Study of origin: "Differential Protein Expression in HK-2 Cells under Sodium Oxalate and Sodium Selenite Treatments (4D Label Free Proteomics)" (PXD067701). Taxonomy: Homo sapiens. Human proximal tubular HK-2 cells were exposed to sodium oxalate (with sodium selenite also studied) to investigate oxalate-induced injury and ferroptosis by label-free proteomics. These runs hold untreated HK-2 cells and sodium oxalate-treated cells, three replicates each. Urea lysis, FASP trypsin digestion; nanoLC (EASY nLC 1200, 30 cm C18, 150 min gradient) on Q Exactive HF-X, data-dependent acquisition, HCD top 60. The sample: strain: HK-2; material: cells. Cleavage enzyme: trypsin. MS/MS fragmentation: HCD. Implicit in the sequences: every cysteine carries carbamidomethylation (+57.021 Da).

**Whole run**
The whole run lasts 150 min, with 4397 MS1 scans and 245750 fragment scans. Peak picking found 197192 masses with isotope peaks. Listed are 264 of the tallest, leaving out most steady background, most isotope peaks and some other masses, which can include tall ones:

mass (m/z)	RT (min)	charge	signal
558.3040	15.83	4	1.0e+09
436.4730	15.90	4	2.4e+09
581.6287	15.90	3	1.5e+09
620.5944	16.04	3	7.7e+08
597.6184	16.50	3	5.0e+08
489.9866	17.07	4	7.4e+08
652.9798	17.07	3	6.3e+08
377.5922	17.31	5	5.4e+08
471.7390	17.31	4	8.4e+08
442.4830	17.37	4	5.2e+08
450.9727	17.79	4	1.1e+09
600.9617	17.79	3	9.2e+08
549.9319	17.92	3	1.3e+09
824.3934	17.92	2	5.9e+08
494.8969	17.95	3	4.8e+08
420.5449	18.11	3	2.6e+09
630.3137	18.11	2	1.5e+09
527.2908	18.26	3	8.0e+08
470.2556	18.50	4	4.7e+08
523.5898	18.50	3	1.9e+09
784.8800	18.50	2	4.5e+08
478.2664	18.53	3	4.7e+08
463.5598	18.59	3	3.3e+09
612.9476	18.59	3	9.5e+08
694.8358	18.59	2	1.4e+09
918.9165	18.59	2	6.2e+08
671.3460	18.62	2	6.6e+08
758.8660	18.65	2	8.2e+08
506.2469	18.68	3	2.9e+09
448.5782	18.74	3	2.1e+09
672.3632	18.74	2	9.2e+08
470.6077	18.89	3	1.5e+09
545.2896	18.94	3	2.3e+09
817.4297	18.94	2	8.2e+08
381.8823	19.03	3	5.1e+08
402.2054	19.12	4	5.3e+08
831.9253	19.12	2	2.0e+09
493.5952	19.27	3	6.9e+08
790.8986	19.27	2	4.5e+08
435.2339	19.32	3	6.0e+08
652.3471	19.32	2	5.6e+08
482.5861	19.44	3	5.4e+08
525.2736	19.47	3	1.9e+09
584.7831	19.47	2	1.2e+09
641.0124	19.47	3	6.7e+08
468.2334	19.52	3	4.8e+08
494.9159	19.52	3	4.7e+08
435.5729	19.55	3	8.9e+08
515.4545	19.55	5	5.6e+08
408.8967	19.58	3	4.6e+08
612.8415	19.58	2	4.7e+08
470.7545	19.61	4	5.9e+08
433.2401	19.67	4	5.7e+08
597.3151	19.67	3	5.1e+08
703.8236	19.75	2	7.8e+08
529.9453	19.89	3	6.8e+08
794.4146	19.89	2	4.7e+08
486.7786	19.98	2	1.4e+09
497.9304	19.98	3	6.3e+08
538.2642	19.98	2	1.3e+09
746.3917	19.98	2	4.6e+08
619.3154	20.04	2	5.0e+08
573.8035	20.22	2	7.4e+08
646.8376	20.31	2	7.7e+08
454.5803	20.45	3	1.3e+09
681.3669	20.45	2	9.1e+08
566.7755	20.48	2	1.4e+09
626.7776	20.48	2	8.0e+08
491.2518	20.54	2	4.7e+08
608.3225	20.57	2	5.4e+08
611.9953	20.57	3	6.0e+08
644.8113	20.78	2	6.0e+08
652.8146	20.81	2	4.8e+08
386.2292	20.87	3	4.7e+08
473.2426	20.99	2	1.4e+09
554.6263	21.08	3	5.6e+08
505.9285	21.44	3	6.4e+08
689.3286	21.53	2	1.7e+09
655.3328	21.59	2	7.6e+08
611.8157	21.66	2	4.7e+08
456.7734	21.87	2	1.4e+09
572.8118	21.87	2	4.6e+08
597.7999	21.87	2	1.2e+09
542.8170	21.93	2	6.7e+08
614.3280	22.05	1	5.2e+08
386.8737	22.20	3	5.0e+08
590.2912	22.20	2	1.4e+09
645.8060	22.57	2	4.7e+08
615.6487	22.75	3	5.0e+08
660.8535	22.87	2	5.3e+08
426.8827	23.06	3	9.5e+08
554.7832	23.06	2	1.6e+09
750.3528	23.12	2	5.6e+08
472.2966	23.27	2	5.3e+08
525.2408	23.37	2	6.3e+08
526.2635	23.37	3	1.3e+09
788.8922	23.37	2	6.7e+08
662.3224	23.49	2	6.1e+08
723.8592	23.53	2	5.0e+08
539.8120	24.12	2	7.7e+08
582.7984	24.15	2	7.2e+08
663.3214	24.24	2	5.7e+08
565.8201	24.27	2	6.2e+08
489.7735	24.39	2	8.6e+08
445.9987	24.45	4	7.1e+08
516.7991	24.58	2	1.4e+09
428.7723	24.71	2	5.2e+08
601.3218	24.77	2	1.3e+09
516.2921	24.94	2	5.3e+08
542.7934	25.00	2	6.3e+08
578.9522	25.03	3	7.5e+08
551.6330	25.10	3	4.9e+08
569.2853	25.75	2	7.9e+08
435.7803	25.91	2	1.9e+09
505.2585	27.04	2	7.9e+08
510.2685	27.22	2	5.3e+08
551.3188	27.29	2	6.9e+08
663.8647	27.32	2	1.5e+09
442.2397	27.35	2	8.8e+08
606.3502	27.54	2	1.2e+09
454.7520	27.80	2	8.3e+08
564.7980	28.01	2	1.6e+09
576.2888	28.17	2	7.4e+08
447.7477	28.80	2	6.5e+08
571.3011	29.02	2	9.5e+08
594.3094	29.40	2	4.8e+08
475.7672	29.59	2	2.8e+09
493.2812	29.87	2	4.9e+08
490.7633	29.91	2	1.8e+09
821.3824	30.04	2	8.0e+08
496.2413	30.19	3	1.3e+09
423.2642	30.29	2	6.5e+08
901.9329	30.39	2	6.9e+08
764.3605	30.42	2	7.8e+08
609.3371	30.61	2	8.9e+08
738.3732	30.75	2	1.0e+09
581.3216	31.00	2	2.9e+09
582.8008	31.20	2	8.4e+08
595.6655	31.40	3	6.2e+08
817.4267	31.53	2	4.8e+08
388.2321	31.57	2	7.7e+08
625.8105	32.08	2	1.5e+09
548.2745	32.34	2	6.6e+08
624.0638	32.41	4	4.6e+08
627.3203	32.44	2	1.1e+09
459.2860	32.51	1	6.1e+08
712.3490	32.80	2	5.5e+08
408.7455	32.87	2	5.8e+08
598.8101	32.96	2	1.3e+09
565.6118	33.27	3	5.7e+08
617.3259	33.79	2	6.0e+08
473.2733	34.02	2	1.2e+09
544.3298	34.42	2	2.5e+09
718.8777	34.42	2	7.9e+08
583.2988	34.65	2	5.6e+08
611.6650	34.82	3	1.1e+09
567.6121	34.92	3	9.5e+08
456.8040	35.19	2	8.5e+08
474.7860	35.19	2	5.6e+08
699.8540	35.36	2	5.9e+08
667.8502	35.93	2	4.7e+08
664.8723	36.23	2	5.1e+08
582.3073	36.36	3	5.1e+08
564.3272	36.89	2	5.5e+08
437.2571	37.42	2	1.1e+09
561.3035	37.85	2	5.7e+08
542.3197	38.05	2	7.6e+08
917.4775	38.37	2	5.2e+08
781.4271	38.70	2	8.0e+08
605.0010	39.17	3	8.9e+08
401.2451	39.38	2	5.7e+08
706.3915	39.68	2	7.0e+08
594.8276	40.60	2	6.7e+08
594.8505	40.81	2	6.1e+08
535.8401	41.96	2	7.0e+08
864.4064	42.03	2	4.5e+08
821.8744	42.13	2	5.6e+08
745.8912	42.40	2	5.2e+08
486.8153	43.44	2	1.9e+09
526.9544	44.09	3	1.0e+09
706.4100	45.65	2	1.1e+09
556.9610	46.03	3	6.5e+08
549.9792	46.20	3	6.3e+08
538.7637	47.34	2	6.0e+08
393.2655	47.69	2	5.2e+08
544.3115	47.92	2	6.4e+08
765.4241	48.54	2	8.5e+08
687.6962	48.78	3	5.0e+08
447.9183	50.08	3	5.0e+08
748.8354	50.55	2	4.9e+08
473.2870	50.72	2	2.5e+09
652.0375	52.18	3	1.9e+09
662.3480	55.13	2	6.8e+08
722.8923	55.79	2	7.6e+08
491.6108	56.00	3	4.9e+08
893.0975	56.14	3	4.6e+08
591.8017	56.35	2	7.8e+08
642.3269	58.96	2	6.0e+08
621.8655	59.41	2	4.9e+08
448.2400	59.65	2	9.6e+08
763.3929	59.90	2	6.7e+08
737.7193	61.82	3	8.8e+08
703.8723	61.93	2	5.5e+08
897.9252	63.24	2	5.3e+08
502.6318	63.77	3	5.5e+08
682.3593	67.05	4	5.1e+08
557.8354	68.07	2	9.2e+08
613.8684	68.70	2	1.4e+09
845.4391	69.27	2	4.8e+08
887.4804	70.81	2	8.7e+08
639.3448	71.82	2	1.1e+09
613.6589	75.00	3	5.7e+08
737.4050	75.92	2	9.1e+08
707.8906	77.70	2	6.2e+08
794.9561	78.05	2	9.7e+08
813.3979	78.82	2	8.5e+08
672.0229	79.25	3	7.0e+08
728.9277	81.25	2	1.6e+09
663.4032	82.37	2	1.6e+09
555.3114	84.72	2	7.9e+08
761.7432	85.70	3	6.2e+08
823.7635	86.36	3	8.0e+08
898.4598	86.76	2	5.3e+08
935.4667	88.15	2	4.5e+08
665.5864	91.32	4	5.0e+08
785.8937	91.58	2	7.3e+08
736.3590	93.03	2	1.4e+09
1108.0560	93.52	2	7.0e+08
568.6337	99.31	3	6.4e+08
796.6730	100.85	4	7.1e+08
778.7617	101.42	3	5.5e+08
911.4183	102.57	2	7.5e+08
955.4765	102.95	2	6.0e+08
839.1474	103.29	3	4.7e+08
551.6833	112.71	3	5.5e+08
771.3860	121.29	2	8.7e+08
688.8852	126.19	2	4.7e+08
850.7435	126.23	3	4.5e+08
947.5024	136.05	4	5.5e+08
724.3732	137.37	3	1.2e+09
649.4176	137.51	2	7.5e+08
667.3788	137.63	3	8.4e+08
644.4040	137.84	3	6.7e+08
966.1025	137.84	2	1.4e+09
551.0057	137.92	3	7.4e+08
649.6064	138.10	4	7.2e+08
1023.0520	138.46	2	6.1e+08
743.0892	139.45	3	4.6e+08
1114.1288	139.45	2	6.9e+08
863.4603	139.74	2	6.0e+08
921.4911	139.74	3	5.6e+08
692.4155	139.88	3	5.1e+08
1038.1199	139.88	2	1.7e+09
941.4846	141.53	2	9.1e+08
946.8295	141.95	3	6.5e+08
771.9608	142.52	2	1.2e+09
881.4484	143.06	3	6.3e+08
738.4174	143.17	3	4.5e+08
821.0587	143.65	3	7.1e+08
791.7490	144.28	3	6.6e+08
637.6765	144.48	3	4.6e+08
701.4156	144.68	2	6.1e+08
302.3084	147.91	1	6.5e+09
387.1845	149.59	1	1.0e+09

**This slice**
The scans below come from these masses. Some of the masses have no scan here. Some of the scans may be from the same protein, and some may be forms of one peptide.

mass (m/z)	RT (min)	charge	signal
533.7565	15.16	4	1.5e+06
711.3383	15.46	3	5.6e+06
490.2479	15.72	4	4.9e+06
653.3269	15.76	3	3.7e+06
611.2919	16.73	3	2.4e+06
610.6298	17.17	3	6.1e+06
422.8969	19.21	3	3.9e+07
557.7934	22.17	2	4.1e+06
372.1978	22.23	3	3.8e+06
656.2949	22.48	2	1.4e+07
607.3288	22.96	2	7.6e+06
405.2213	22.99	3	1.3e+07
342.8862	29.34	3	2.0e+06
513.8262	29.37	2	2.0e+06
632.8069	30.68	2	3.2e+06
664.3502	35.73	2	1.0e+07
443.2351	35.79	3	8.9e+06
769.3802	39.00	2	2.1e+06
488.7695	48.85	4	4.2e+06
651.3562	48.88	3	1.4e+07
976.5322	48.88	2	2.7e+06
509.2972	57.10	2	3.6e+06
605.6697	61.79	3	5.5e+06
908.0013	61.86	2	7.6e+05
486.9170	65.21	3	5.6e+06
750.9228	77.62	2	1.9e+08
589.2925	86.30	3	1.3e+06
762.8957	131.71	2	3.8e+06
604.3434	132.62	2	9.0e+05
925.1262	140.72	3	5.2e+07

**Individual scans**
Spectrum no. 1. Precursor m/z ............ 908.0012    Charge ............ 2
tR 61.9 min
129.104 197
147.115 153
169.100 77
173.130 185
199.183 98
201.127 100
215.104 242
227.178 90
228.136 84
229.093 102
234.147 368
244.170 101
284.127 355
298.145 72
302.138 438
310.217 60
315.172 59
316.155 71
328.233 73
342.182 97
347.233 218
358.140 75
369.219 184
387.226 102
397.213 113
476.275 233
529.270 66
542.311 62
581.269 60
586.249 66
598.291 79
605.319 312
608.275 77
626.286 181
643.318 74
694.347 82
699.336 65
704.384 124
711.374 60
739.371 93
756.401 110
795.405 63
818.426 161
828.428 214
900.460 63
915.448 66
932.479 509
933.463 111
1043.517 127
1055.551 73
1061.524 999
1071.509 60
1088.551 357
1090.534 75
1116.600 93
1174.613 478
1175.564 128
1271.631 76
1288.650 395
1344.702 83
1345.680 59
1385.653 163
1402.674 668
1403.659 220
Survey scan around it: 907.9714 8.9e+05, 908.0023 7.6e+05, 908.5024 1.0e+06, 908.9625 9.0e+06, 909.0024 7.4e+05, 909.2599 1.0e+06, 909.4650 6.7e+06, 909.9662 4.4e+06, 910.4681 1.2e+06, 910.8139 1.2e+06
Potential peptides: {"IITVDGKPPTWSEFPK": "60%", "none of these": "40%"}
Ion assignments:
129.104 → y1-H2O
147.115 → y1
199.183 → a2
227.178 → b2
244.170 → y2
310.217 → b3-H2O
328.233 → b3
704.384 → b13-NH3^2+
1071.509 → y9-NH3
1088.551 → y9

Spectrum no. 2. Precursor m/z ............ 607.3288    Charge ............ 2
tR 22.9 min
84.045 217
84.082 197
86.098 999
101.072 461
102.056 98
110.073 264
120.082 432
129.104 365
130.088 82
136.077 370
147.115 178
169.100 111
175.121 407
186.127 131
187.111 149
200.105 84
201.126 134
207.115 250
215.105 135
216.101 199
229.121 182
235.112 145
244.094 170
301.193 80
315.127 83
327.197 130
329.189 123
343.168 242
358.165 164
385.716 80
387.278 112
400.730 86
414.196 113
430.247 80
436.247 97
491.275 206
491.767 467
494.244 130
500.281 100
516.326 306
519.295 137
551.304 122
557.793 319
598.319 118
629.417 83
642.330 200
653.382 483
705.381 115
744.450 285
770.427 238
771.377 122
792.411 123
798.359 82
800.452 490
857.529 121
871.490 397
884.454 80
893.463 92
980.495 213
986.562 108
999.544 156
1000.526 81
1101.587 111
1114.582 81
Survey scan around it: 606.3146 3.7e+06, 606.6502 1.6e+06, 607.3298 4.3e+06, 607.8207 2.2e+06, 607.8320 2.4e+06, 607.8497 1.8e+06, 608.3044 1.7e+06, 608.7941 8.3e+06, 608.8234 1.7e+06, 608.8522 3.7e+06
Potential peptides: {"VDQAFHELVR": "99%"}
Ion assignments:
84.045 → imm E-H2O
86.098 → imm L/I
101.072 → imm Q
102.056 → imm E
110.073 → imm H
120.082 → imm F
175.121 → y1
187.111 → a2
200.105 → internal QA
215.105 → b2
216.101 → internal DQ-CO
244.094 → internal DQ
327.197 → y5^2+
343.168 → b3
387.278 → y3
400.730 → y6^2+
436.247 → y7^2+
491.275 → y8-H2O^2+
491.767 → y8-NH3^2+
500.281 → y8^2+
516.326 → y4
557.793 → y9^2+
598.319 → precursor-H2O^2+
653.382 → y5
800.452 → y6
871.490 → y7
999.544 → y8
1114.582 → y9

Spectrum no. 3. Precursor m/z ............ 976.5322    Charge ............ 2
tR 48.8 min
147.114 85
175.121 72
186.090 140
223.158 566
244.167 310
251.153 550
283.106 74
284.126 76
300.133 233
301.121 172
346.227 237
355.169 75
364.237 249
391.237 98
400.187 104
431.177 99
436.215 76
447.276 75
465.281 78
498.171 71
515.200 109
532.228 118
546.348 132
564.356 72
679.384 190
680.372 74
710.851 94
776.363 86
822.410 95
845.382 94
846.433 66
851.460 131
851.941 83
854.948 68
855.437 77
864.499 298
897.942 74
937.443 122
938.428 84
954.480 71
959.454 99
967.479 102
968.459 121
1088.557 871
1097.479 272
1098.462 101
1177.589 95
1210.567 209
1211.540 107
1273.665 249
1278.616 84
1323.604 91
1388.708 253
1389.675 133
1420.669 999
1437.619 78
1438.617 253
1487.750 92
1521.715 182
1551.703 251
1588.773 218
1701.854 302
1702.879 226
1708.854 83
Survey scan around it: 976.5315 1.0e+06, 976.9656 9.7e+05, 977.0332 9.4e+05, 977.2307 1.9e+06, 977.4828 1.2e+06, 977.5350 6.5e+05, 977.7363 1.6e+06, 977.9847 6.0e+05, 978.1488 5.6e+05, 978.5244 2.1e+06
Potential peptides: {"HIITVDGKPPTWSEFPK": "99%"}
Ion assignments:
147.114 → y1
223.158 → a2
244.167 → y2
251.153 → b2
346.227 → b3-H2O
364.237 → b3
391.237 → y3
447.276 → b4-H2O
465.281 → b4
546.348 → b5-H2O
564.356 → b5
679.384 → b6
776.363 → y6-NH3
846.433 → b15-NH3^2+
851.460 → y15^2+
854.948 → b15^2+
864.499 → b8
1088.557 → y9
1273.665 → y11
1388.708 → y12
1487.750 → y13
1588.773 → y14
1701.854 → y15
1708.854 → b15

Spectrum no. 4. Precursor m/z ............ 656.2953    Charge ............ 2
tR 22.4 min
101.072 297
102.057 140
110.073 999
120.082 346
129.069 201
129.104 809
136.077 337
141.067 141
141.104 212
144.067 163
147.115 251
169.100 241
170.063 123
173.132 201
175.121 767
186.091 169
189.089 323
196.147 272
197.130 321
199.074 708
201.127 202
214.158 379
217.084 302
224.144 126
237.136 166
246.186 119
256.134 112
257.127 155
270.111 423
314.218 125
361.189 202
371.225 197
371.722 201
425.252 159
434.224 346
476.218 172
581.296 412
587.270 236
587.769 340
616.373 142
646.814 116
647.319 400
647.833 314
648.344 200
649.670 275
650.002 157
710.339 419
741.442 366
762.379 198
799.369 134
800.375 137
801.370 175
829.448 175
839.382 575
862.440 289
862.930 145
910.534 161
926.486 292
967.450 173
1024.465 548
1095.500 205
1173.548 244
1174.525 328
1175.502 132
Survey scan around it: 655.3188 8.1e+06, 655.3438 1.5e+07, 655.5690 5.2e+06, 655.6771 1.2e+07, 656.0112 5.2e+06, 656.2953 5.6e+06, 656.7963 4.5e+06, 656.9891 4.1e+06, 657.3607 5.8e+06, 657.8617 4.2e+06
Potential peptides: {"DTAGQEEFGAMR": "99%"}
Ion assignments:
101.072 → imm Q
102.057 → imm E
120.082 → imm F
175.121 → y1
189.089 → a2
199.074 → b2-H2O
217.084 → b2
257.127 → internal AGQ
270.111 → b3-H2O
434.224 → y4
581.296 → y5
710.339 → y6
839.382 → y7
967.450 → y8
1024.465 → y9
1095.500 → y10

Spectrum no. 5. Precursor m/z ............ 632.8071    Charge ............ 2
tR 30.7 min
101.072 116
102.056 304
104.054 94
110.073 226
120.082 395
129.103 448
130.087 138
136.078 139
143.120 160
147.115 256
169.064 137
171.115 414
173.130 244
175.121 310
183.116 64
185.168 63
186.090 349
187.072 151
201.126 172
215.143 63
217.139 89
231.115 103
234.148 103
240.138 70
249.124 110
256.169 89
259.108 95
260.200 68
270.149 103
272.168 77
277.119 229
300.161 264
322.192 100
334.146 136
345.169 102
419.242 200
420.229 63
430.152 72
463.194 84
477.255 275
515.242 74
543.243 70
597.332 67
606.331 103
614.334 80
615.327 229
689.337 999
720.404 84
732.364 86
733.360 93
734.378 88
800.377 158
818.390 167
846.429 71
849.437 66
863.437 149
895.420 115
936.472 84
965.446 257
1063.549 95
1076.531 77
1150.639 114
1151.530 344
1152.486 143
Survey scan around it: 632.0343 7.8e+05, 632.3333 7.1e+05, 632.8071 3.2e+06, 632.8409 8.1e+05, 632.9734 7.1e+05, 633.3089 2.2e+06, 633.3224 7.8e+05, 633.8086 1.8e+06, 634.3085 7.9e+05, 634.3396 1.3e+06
Potential peptides: {"IGEFEPDGCLK": "99%"}
Ion assignments:
102.056 → imm E
120.082 → imm F
129.103 → y1-H2O
130.087 → y1-NH3
143.120 → a2
147.115 → y1
171.115 → b2
260.200 → y2
272.168 → a3
300.161 → b3
334.146 → internal GEF
345.169 → y6^2+
420.229 → y3
477.255 → y4
689.337 → y6
800.377 → y7-H2O
818.390 → y7
965.446 → y8
1151.530 → y10

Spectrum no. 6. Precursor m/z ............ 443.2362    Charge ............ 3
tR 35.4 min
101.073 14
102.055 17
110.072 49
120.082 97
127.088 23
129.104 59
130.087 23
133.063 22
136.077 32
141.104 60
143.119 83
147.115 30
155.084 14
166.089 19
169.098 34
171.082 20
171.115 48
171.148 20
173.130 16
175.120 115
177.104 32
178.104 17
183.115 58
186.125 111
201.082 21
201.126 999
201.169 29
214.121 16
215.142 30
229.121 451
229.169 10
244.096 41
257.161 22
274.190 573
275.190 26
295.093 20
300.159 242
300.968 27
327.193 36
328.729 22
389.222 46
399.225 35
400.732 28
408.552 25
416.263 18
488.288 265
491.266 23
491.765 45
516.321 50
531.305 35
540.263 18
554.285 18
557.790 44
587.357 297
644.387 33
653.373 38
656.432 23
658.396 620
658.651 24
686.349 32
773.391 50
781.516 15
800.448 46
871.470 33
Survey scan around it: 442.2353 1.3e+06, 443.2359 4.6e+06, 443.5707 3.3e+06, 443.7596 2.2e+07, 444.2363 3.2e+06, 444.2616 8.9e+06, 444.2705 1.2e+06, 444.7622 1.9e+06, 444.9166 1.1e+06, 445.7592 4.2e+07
Relative to scan 2, this peptide measures about 114.04 Da heavier. The peaks in common include scan 2's y1, y4, y5, y5^2+, y6, y6^2+, y7 and y9^2+.
Potential peptides: {"NVDQAFHELVR": "99%"}
Ion assignments:
101.073 → imm Q
102.055 → imm E
110.072 → imm H
120.082 → imm F
175.120 → y1
186.125 → a2
214.121 → b2
257.161 → y2-NH3
274.190 → y2
327.193 → y5^2+
400.732 → y6^2+
491.266 → y8-H2O^2+
491.765 → y8-NH3^2+
516.321 → y4
557.790 → y9^2+
653.373 → y5
800.448 → y6
871.470 → y7

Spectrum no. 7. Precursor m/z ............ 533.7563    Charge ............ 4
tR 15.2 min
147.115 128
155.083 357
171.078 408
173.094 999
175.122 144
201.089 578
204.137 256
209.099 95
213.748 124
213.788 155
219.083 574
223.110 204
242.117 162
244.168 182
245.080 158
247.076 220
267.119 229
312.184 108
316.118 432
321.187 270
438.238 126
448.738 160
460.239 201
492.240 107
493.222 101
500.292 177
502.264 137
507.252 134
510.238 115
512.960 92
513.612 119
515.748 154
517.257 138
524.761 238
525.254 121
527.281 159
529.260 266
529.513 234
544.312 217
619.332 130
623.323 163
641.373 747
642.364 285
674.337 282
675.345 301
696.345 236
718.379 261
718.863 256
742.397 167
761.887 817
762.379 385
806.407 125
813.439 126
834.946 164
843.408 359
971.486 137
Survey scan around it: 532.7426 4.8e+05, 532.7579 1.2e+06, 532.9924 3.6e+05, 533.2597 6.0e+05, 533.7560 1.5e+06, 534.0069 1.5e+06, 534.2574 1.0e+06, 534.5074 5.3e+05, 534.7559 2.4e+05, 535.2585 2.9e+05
Potential peptides: {"AEDMYSAQSHQAATPPKDGK": "99%"}
Ion assignments:
147.115 → y1
173.094 → a2
201.089 → b2
204.137 → y2
219.083 → internal DM-CO
245.080 → internal ED
247.076 → internal DM
312.184 → y6-H2O^2+
316.118 → b3
321.187 → y6^2+
438.238 → internal PPKD
527.281 → y5-NH3
529.260 → precursor-H2O^4+
529.513 → precursor-H2O^4+ isotope
544.312 → y5
641.373 → y6
674.337 → y13-NH3^2+
718.379 → y14^2+
742.397 → y7
761.887 → y15^2+
813.439 → y8
843.408 → y16^2+

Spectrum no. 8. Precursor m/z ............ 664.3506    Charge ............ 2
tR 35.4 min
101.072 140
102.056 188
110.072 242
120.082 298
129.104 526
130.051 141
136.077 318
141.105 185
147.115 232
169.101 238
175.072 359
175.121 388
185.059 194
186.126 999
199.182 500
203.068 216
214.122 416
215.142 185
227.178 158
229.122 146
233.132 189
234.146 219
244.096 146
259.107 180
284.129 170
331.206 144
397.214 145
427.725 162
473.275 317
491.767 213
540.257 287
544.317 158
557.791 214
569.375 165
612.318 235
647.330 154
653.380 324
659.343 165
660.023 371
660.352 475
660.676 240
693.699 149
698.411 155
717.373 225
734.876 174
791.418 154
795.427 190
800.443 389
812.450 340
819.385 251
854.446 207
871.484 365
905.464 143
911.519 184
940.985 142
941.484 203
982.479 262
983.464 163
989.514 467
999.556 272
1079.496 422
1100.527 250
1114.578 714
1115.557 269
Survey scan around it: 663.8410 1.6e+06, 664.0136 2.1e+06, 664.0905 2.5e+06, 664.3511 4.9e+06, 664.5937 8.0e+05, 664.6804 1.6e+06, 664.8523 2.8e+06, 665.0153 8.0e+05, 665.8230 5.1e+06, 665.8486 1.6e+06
The same neutral mass as scan 6, in a different charge state and at about the same time. The peaks in common include scan 6's b2, y1, y5, y6, y7 and y9^2+.
Potential peptides: {"NVDQAFHELVR": "99%"}
Ion assignments:
101.072 → imm Q
102.056 → imm E
110.072 → imm H
120.082 → imm F
175.121 → y1
186.126 → a2
214.122 → b2
491.767 → y8-NH3^2+
557.791 → y9^2+
653.380 → y5
800.443 → y6
871.484 → y7
999.556 → y8
1114.578 → y9

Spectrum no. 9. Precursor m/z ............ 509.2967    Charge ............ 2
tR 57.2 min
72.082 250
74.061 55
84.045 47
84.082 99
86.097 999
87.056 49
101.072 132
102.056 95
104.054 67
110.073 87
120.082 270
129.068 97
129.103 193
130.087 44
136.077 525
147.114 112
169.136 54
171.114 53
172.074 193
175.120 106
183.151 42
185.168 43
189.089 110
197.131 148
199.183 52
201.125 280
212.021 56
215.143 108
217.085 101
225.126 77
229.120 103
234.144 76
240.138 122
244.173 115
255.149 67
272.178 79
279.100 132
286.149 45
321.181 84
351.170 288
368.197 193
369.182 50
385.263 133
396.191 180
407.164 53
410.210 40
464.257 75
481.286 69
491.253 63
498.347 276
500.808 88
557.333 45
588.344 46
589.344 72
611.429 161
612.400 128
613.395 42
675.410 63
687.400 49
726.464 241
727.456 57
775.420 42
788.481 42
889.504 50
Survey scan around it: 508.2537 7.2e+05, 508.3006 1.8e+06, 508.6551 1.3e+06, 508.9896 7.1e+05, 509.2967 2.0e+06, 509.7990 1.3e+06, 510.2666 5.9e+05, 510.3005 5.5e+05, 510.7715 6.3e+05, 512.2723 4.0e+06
Potential peptides: {"GAYDIILPR": "99%"}
Ion assignments:
86.097 → imm L/I
101.072 → a2
129.068 → b2
136.077 → imm Y
175.120 → y1
255.149 → y2-NH3
272.178 → y2
385.263 → y3
407.164 → b4
498.347 → y4
611.429 → y5
726.464 → y6
889.504 → y7

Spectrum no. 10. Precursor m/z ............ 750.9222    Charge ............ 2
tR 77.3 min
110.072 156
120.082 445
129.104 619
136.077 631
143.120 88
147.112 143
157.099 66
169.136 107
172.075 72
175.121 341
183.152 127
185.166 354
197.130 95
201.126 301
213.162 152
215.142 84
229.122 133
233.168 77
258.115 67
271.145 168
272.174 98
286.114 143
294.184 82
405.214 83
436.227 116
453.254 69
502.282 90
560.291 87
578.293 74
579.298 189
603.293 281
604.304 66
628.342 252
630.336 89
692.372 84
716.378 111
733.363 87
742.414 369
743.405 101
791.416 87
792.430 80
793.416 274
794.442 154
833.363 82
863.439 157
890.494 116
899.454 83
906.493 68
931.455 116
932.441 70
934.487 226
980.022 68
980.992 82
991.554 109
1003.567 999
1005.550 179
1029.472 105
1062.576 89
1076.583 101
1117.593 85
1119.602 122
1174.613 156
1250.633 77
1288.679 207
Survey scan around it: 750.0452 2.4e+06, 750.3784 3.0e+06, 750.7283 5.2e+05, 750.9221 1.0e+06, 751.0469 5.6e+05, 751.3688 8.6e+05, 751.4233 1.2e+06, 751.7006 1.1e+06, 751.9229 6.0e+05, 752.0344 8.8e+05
Potential peptides: not identified

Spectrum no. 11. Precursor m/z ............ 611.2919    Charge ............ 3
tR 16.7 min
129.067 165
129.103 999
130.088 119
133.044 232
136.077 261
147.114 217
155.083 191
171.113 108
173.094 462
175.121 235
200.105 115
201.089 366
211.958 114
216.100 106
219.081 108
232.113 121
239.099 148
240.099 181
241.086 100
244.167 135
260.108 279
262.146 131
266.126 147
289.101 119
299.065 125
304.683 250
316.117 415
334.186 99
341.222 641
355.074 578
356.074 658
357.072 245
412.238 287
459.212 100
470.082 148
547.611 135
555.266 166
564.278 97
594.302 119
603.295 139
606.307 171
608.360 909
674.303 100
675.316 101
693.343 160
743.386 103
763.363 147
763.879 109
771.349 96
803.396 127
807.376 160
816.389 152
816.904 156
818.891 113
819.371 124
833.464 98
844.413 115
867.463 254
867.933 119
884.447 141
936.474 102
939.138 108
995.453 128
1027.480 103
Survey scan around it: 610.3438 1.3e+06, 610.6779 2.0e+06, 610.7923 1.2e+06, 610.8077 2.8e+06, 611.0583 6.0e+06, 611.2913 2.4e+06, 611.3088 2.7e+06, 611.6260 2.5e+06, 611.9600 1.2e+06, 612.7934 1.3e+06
Against scan 7, the neutral mass is about 300.14 Da lighter. Shared peaks include that scan's b2, b3 and y1. Shifted by that mass, divided by the ion's charge: that scan's y5 to 244.167 (y2 here), y6 to 341.222 (y3 here), y6^2+ to 171.113 (y3^2+ here), y16^2+ to 693.343 (y13^2+ here).
Potential peptides: {"AEDMYSAQSHQAATPPK": "70%", "none of these": "30%"}
Ion assignments:
129.103 → y1-H2O
130.088 → y1-NH3
136.077 → imm Y
147.114 → y1
171.113 → y3^2+
173.094 → a2
201.089 → b2
244.167 → y2
316.117 → b3
341.222 → y3
603.295 → y12-NH3^2+
693.343 → y13^2+
807.376 → y15-H2O^2+
816.389 → y15^2+
936.474 → y9

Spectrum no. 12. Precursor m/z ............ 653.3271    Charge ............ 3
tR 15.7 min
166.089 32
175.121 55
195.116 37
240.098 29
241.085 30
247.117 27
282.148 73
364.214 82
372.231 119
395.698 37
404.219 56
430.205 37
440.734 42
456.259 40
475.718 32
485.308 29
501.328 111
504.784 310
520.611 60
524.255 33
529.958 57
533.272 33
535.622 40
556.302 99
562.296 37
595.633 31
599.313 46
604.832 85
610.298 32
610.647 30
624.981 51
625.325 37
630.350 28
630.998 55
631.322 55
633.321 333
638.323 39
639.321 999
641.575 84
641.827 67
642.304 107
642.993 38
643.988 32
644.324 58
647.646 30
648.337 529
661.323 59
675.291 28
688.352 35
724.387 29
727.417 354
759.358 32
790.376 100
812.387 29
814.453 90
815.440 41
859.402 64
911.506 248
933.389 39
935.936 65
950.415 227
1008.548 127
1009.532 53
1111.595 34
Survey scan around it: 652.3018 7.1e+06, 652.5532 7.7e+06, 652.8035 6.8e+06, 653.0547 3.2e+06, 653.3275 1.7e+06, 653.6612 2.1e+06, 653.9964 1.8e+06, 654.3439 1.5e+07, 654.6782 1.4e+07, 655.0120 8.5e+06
Potential peptides: {"KFQEQECPPSPEPTRK": "99%"}
Ion assignments:
282.148 → internal PPS
364.214 → y6^2+
395.698 → b6^2+
456.259 → y8^2+
475.718 → b7^2+
501.328 → y4
504.784 → y9^2+
533.272 → b4
630.350 → y5
647.646 → precursor-NH3^3+
661.323 → b5
727.417 → y6
790.376 → b6
814.453 → y7
911.506 → y8
933.389 → b7-NH3
950.415 → b7
1008.548 → y9

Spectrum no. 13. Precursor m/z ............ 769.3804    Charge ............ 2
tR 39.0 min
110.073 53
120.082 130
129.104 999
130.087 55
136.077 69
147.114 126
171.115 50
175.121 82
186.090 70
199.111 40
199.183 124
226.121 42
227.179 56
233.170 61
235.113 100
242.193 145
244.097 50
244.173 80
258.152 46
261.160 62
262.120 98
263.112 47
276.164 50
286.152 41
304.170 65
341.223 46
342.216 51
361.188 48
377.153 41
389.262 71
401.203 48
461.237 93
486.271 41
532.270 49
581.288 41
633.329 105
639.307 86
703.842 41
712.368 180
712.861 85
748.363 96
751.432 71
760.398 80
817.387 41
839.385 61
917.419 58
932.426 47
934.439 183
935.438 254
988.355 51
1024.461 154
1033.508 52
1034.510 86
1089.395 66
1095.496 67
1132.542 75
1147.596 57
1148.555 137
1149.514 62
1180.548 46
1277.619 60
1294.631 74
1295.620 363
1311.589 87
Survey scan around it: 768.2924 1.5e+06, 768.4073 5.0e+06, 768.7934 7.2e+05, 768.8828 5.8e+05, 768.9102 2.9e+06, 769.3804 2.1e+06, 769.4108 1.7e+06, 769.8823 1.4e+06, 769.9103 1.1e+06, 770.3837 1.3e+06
Relative to scan 4, this peptide measures about 226.17 Da heavier. The peaks in common include scan 4's y1, y5, y7, y9 and y10.
Potential peptides: {"ILDTAGQEEFGAMR": "85%", "none of these": "15%"}
Ion assignments:
120.082 → imm F
175.121 → y1
199.183 → a2
227.179 → b2
581.288 → y5
703.842 → y13-H2O^2+
839.385 → y7
1024.461 → y9
1095.496 → y10
1311.589 → y12

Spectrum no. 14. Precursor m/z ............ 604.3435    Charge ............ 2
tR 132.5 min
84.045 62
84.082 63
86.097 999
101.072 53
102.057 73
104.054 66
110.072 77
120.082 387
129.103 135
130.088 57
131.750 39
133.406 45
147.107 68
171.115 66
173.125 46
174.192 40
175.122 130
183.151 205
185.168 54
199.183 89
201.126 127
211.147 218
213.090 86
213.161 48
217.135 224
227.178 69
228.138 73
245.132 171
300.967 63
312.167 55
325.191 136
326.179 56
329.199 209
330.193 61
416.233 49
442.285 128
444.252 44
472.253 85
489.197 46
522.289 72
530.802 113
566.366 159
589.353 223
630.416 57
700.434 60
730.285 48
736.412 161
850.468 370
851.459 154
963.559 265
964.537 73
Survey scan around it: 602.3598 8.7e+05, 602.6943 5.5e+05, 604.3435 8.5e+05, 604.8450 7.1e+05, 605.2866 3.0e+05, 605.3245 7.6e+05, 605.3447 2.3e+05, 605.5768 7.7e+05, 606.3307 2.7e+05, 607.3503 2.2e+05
Potential peptides: {"FPLNFFLPGR": "99%"}
Ion assignments:
86.097 → imm L/I
120.082 → imm F
175.122 → y1
183.151 → internal PL-CO
211.147 → internal PL
217.135 → a2
228.138 → internal LN
245.132 → b2
312.167 → y3-NH3
325.191 → internal PLN
329.199 → y3
442.285 → y4
472.253 → b4
522.289 → y9-NH3^2+
530.802 → y9^2+
589.353 → y5
736.412 → y6
850.468 → y7
963.559 → y8

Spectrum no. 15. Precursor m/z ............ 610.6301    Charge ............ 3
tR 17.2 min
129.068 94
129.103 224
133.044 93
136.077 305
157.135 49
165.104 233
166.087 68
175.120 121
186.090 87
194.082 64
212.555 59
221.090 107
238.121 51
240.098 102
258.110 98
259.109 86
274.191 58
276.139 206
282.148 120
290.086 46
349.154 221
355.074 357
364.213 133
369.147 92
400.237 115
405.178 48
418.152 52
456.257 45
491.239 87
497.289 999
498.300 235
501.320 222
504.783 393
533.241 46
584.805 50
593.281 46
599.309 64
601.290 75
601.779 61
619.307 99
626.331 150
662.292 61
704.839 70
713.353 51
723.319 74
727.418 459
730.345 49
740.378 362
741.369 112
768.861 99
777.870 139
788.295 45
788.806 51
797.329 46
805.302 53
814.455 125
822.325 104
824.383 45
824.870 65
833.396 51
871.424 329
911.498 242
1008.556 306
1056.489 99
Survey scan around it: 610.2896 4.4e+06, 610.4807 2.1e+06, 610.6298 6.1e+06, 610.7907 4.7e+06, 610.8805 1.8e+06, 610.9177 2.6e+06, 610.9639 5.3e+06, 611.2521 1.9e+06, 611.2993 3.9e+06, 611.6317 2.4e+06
Compared with scan 12, the neutral mass is about 128.09 Da lighter. Recurring here: scan 12's y4, y6, y6^2+, y7, y8, y8^2+, y9 and y9^2+. Moved by the same mass: that scan's b4 to 405.178 (b3 here), b5 to 533.241 (b4 here), b6 to 662.292 (b5 here), b7 to 822.325 (b6 here).
Potential peptides: {"FQEQECPPSPEPTRK": "99%"}
Ion assignments:
129.103 → y1-H2O
133.044 → imm C(cam)
259.109 → b2-NH3
276.139 → b2
282.148 → internal PPS
364.213 → y6^2+
405.178 → b3
456.257 → y8^2+
501.320 → y4
504.783 → y9^2+
533.241 → b4
584.805 → y10^2+
662.292 → b5
704.839 → y12-NH3^2+
713.353 → y12^2+
727.418 → y6
768.861 → y13-H2O^2+
777.870 → y13^2+
805.302 → b6-NH3
814.455 → y7
822.325 → b6
833.396 → y14-NH3^2+
911.498 → y8
1008.556 → y9

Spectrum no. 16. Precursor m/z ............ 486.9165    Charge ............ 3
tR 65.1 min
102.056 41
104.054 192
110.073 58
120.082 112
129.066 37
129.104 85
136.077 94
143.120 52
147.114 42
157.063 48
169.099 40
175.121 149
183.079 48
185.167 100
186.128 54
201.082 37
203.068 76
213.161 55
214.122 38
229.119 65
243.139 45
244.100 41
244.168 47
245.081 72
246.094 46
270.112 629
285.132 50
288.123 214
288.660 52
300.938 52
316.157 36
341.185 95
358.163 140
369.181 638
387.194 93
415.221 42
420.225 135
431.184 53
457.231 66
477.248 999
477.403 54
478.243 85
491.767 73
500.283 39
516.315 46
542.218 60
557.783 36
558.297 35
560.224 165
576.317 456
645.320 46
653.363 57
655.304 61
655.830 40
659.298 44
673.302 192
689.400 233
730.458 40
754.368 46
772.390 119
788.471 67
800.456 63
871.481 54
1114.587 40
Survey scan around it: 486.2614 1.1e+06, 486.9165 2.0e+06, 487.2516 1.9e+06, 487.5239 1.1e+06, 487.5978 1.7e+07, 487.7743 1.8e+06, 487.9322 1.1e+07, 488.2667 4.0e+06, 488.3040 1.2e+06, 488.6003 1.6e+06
Against scan 6, this peptide measures about 131.04 Da heavier. The peaks in common include that scan's y1, y4, y5, y6, y7 and y9^2+.
Potential peptides: {"MNVDQAFHELVR": "90%"}
Ion assignments:
102.056 → imm E
104.054 → imm M
110.073 → imm H
120.082 → imm F
175.121 → y1
246.094 → b2
491.767 → y8-NH3^2+
516.315 → y4
557.783 → y9^2+
653.363 → y5
655.830 → y11-NH3^2+
800.456 → y6
871.481 → y7
Likely also present: SDIDEIVLVGGSTR [z=3] - b2 203.068, y4 420.225, b5 560.224, b6 673.302, y7 689.400

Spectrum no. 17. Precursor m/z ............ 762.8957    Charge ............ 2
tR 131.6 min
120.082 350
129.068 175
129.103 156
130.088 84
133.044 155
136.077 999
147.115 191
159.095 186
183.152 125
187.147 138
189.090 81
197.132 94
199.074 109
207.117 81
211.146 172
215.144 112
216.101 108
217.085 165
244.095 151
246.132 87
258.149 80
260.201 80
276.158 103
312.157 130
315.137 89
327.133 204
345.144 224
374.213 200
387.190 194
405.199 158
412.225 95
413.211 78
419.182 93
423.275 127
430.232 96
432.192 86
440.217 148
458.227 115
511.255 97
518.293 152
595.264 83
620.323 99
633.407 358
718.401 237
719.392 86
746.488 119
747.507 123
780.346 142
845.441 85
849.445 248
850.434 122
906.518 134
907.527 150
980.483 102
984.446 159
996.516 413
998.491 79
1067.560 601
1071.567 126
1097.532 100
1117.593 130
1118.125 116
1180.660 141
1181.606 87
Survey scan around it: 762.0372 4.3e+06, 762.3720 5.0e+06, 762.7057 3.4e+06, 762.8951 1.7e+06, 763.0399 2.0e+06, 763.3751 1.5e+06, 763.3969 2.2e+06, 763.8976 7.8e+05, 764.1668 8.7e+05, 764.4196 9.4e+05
Potential peptides: {"GADTLAFMSLLEEK": "99%"}
Ion assignments:
120.082 → imm F
129.068 → b2
129.103 → y1-H2O
130.088 → y1-NH3
147.115 → y1
216.101 → a3
244.095 → b3
258.149 → y2-H2O
276.158 → y2
327.133 → b4-H2O
345.144 → b4
387.190 → y3-H2O
405.199 → y3
430.232 → a5
440.217 → b5-H2O
458.227 → b5
511.255 → b6-H2O
518.293 → y4
718.401 → y6
849.445 → y7
996.516 → y8
1067.560 → y9

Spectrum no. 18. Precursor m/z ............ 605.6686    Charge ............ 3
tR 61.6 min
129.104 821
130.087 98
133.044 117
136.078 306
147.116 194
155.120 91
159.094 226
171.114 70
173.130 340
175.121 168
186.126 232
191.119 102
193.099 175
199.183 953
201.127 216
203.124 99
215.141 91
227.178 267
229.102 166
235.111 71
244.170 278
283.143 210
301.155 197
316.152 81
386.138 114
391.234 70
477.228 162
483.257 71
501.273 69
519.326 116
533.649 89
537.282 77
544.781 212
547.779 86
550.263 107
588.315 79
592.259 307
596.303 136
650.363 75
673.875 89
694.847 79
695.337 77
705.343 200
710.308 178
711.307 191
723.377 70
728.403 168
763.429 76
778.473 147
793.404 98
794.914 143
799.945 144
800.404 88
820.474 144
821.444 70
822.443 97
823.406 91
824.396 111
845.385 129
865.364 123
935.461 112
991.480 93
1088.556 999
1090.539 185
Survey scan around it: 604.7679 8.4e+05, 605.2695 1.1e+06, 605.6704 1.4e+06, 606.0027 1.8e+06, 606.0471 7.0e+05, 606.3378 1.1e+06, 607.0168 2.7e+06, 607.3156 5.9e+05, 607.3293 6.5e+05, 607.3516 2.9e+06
Compared with scan 3, this peptide measures about 137.07 Da lighter. The peaks in common include that scan's y1, y2, y3 and y9. Shifted by that mass: scan 3's b3 to 227.178 (b2 here).
Potential peptides: {"IITVDGKPPTWSEFPK": "90%"}
Ion assignments:
129.104 → y1-H2O
130.087 → y1-NH3
147.116 → y1
159.094 → imm W
199.183 → a2
227.178 → b2
244.170 → y2
301.155 → internal DGK
316.152 → internal TVD
391.234 → y3
544.781 → y9^2+
694.847 → y12^2+
793.404 → y6
794.914 → y14^2+
991.480 → y8
1088.556 → y9

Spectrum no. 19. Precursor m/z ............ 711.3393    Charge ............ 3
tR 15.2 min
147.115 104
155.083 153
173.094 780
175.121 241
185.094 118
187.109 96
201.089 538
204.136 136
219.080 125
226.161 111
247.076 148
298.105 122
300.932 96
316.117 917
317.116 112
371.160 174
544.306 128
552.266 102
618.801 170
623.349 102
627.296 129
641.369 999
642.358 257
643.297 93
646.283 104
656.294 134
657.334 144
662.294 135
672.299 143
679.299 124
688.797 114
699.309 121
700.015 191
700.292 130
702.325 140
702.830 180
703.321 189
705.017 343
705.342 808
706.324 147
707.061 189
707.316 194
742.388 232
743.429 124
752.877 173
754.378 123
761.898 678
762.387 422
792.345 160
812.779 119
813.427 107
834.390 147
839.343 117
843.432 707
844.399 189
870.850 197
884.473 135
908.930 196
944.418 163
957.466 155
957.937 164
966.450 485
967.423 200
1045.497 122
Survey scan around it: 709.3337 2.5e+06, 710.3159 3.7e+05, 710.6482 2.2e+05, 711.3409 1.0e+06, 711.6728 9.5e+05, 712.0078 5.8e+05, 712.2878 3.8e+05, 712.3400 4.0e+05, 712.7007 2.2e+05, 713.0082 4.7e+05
The same neutral mass as scan 7, in a different charge state and at about the same time. The peaks in common include that scan's b2, b3, y1, y2, y5, y6 and y15^2+.
Potential peptides: {"AEDMYSAQSHQAATPPKDGK": "90%"}
Ion assignments:
147.115 → y1
173.094 → a2
187.109 → y2-NH3
201.089 → b2
204.136 → y2
219.080 → internal DM-CO
247.076 → internal DM
298.105 → b3-H2O
316.117 → b3
544.306 → y5
623.349 → y6-H2O
641.369 → y6
705.342 → precursor-H2O^3+
752.877 → y15-H2O^2+
761.898 → y15^2+
843.432 → y16^2+
884.473 → y9
908.930 → y17^2+
957.466 → y18-H2O^2+
957.937 → y18-NH3^2+
966.450 → y18^2+

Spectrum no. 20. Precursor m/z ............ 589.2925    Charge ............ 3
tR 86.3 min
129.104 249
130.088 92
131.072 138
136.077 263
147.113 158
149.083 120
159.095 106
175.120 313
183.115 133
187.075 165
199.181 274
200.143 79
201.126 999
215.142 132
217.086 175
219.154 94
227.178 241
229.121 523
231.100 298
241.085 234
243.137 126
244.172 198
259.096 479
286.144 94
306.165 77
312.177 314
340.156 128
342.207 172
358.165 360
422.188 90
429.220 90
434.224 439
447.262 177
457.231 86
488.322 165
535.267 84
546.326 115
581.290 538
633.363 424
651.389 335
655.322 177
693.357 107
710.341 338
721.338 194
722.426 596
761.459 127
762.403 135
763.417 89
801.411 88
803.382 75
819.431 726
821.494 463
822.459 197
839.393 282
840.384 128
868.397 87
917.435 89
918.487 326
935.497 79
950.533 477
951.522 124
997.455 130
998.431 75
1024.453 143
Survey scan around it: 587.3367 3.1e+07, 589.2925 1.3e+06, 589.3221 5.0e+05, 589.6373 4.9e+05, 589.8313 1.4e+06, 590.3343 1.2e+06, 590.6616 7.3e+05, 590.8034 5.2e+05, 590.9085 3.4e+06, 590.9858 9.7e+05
Relative to scan 13, the neutral mass is about 228.11 Da heavier. The peaks in common include that scan's y1, y5, y7 and y9.
Potential peptides: {"LDILDTAGQEEFGAMR": "99%"}
Ion assignments:
175.120 → y1
201.126 → a2
229.121 → b2
306.165 → y2
342.207 → b3
434.224 → y4
581.290 → y5
710.341 → y6
839.393 → y7
1024.453 → y9

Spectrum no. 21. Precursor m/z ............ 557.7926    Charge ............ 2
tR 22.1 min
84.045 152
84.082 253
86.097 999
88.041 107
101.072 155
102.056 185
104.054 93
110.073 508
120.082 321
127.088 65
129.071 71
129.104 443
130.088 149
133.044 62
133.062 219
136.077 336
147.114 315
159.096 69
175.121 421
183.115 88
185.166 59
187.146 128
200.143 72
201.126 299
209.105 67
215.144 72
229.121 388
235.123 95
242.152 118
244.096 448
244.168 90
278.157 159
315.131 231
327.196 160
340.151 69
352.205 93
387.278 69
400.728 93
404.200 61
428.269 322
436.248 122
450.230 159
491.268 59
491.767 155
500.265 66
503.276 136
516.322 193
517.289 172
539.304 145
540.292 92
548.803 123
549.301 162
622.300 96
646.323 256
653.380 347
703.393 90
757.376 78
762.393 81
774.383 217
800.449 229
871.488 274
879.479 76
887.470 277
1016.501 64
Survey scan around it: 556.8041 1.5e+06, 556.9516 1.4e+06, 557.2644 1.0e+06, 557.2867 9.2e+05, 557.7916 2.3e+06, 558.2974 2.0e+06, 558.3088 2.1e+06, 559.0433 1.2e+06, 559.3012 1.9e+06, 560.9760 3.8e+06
Compared with scan 2, the neutral mass is about 99.07 Da lighter. Recurring here: scan 2's y3, y4, y5, y5^2+, y6, y6^2+, y7 and y7^2+. Moved by the same mass: that scan's b3 to 244.096 (b2 here).
Potential peptides: {"DQAFHELVR": "99%"}
Ion assignments:
84.045 → imm E-H2O
86.097 → imm L/I
88.041 → a1
101.072 → imm Q
102.056 → imm E
110.073 → imm H
120.082 → imm F
175.121 → y1
244.096 → b2
315.131 → b3
327.196 → y5^2+
387.278 → y3
400.728 → y6^2+
436.248 → y7^2+
491.268 → y8-H2O^2+
491.767 → y8-NH3^2+
516.322 → y4
653.380 → y5
800.449 → y6
871.488 → y7

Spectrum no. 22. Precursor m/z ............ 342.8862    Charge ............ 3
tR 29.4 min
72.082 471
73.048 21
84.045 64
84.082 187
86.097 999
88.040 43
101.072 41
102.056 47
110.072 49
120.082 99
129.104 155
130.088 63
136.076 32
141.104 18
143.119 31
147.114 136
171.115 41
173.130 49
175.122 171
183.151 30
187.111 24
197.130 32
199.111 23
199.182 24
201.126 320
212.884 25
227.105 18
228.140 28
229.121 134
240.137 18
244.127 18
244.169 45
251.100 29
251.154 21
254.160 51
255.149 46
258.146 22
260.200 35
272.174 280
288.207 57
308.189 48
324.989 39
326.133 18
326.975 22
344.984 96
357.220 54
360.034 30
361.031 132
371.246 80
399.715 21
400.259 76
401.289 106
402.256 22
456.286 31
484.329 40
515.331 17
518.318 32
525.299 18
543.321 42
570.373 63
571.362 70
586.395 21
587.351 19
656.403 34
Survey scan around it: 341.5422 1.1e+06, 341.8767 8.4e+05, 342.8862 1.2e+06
Potential peptides: {"KDIVSLVPR": "99%"}
Ion assignments:
72.082 → imm V
84.082 → imm K-NH3
86.097 → imm L/I
88.040 → imm D
173.130 → internal SL-CO
175.122 → y1
187.111 → internal VS
197.130 → internal VP
201.126 → internal SL
227.105 → b2-NH3
229.121 → internal DI
244.127 → b2
255.149 → y2-NH3
272.174 → y2
357.220 → b3
371.246 → y3
456.286 → b4
484.329 → y4
525.299 → b5-H2O
543.321 → b5
571.362 → y5
656.403 → b6

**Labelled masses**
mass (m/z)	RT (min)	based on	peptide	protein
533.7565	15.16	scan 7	AEDMYSAQSHQAATPPKDGK	GPRC5C
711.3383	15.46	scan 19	AEDMYSAQSHQAATPPKDGK	GPRC5C
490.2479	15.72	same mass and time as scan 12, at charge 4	KFQEQECPPSPEPTRK	RRAS2
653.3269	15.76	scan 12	KFQEQECPPSPEPTRK	RRAS2
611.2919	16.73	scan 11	AEDMYSAQSHQAATPPK (uncertain)	GPRC5C, if the peptide is right
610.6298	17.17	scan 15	FQEQECPPSPEPTRK	RRAS2
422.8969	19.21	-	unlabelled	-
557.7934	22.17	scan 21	DQAFHELVR	RRAS2
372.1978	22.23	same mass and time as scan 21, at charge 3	DQAFHELVR	RRAS2
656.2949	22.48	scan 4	DTAGQEEFGAMR	RRAS2 (or a close relative)
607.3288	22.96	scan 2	VDQAFHELVR	RRAS2
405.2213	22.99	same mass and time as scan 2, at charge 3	VDQAFHELVR	RRAS2
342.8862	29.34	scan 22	KDIVSLVPR	ACSL3
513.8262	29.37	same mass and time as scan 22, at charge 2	KDIVSLVPR	ACSL3
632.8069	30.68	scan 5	IGEFEPDGCLK	ACSL3
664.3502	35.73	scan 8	NVDQAFHELVR	RRAS2
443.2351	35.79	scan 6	NVDQAFHELVR	RRAS2
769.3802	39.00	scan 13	ILDTAGQEEFGAMR	RRAS2 (or a close relative)
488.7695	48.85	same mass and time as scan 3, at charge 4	HIITVDGKPPTWSEFPK	ACSL3
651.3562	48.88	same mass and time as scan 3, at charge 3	HIITVDGKPPTWSEFPK	ACSL3
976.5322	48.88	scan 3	HIITVDGKPPTWSEFPK	ACSL3
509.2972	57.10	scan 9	GAYDIILPR	GPRC5C
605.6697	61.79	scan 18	IITVDGKPPTWSEFPK	ACSL3
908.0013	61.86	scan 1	IITVDGKPPTWSEFPK (uncertain)	ACSL3, if the peptide is right
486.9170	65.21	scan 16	MNVDQAFHELVR	RRAS2
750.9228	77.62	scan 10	unlabelled	-
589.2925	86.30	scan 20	LDILDTAGQEEFGAMR	RRAS2 (or a close relative)
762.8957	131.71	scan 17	GADTLAFMSLLEEK	MTX1
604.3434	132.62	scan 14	FPLNFFLPGR	MTX1
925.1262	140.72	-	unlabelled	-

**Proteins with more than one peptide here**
- Scans 2, 4, 6, 8, 12, 13, 15, 16, 20 and 21: 9 peptides of Ras-related protein R-Ras2 (RRAS2, P62070). These scans cover residues 64-79, 162-173 and 177-192 of its 204 residues. 3 of the peptides could also come from a close relative.
- Scans 3, 5, 18 and 22: 4 peptides of Fatty acid CoA ligase Acsl3 (ACSL3, O95573). These scans cover residues 222-230, 233-249 and 565-575 of its 720 residues. Scan 1 may belong here too.
- Scans 7, 9 and 19: 2 peptides of G-protein coupled receptor family C group 5 member C (GPRC5C, Q9NQ84). These scans cover residues 385-393 and 410-429 of its 441 residues. Scan 11 may belong here too.
- Scans 14 and 17: 2 peptides of Metaxin-1 (MTX1, Q13505). These scans cover residues 239-252 and 282-291 of its 466 residues.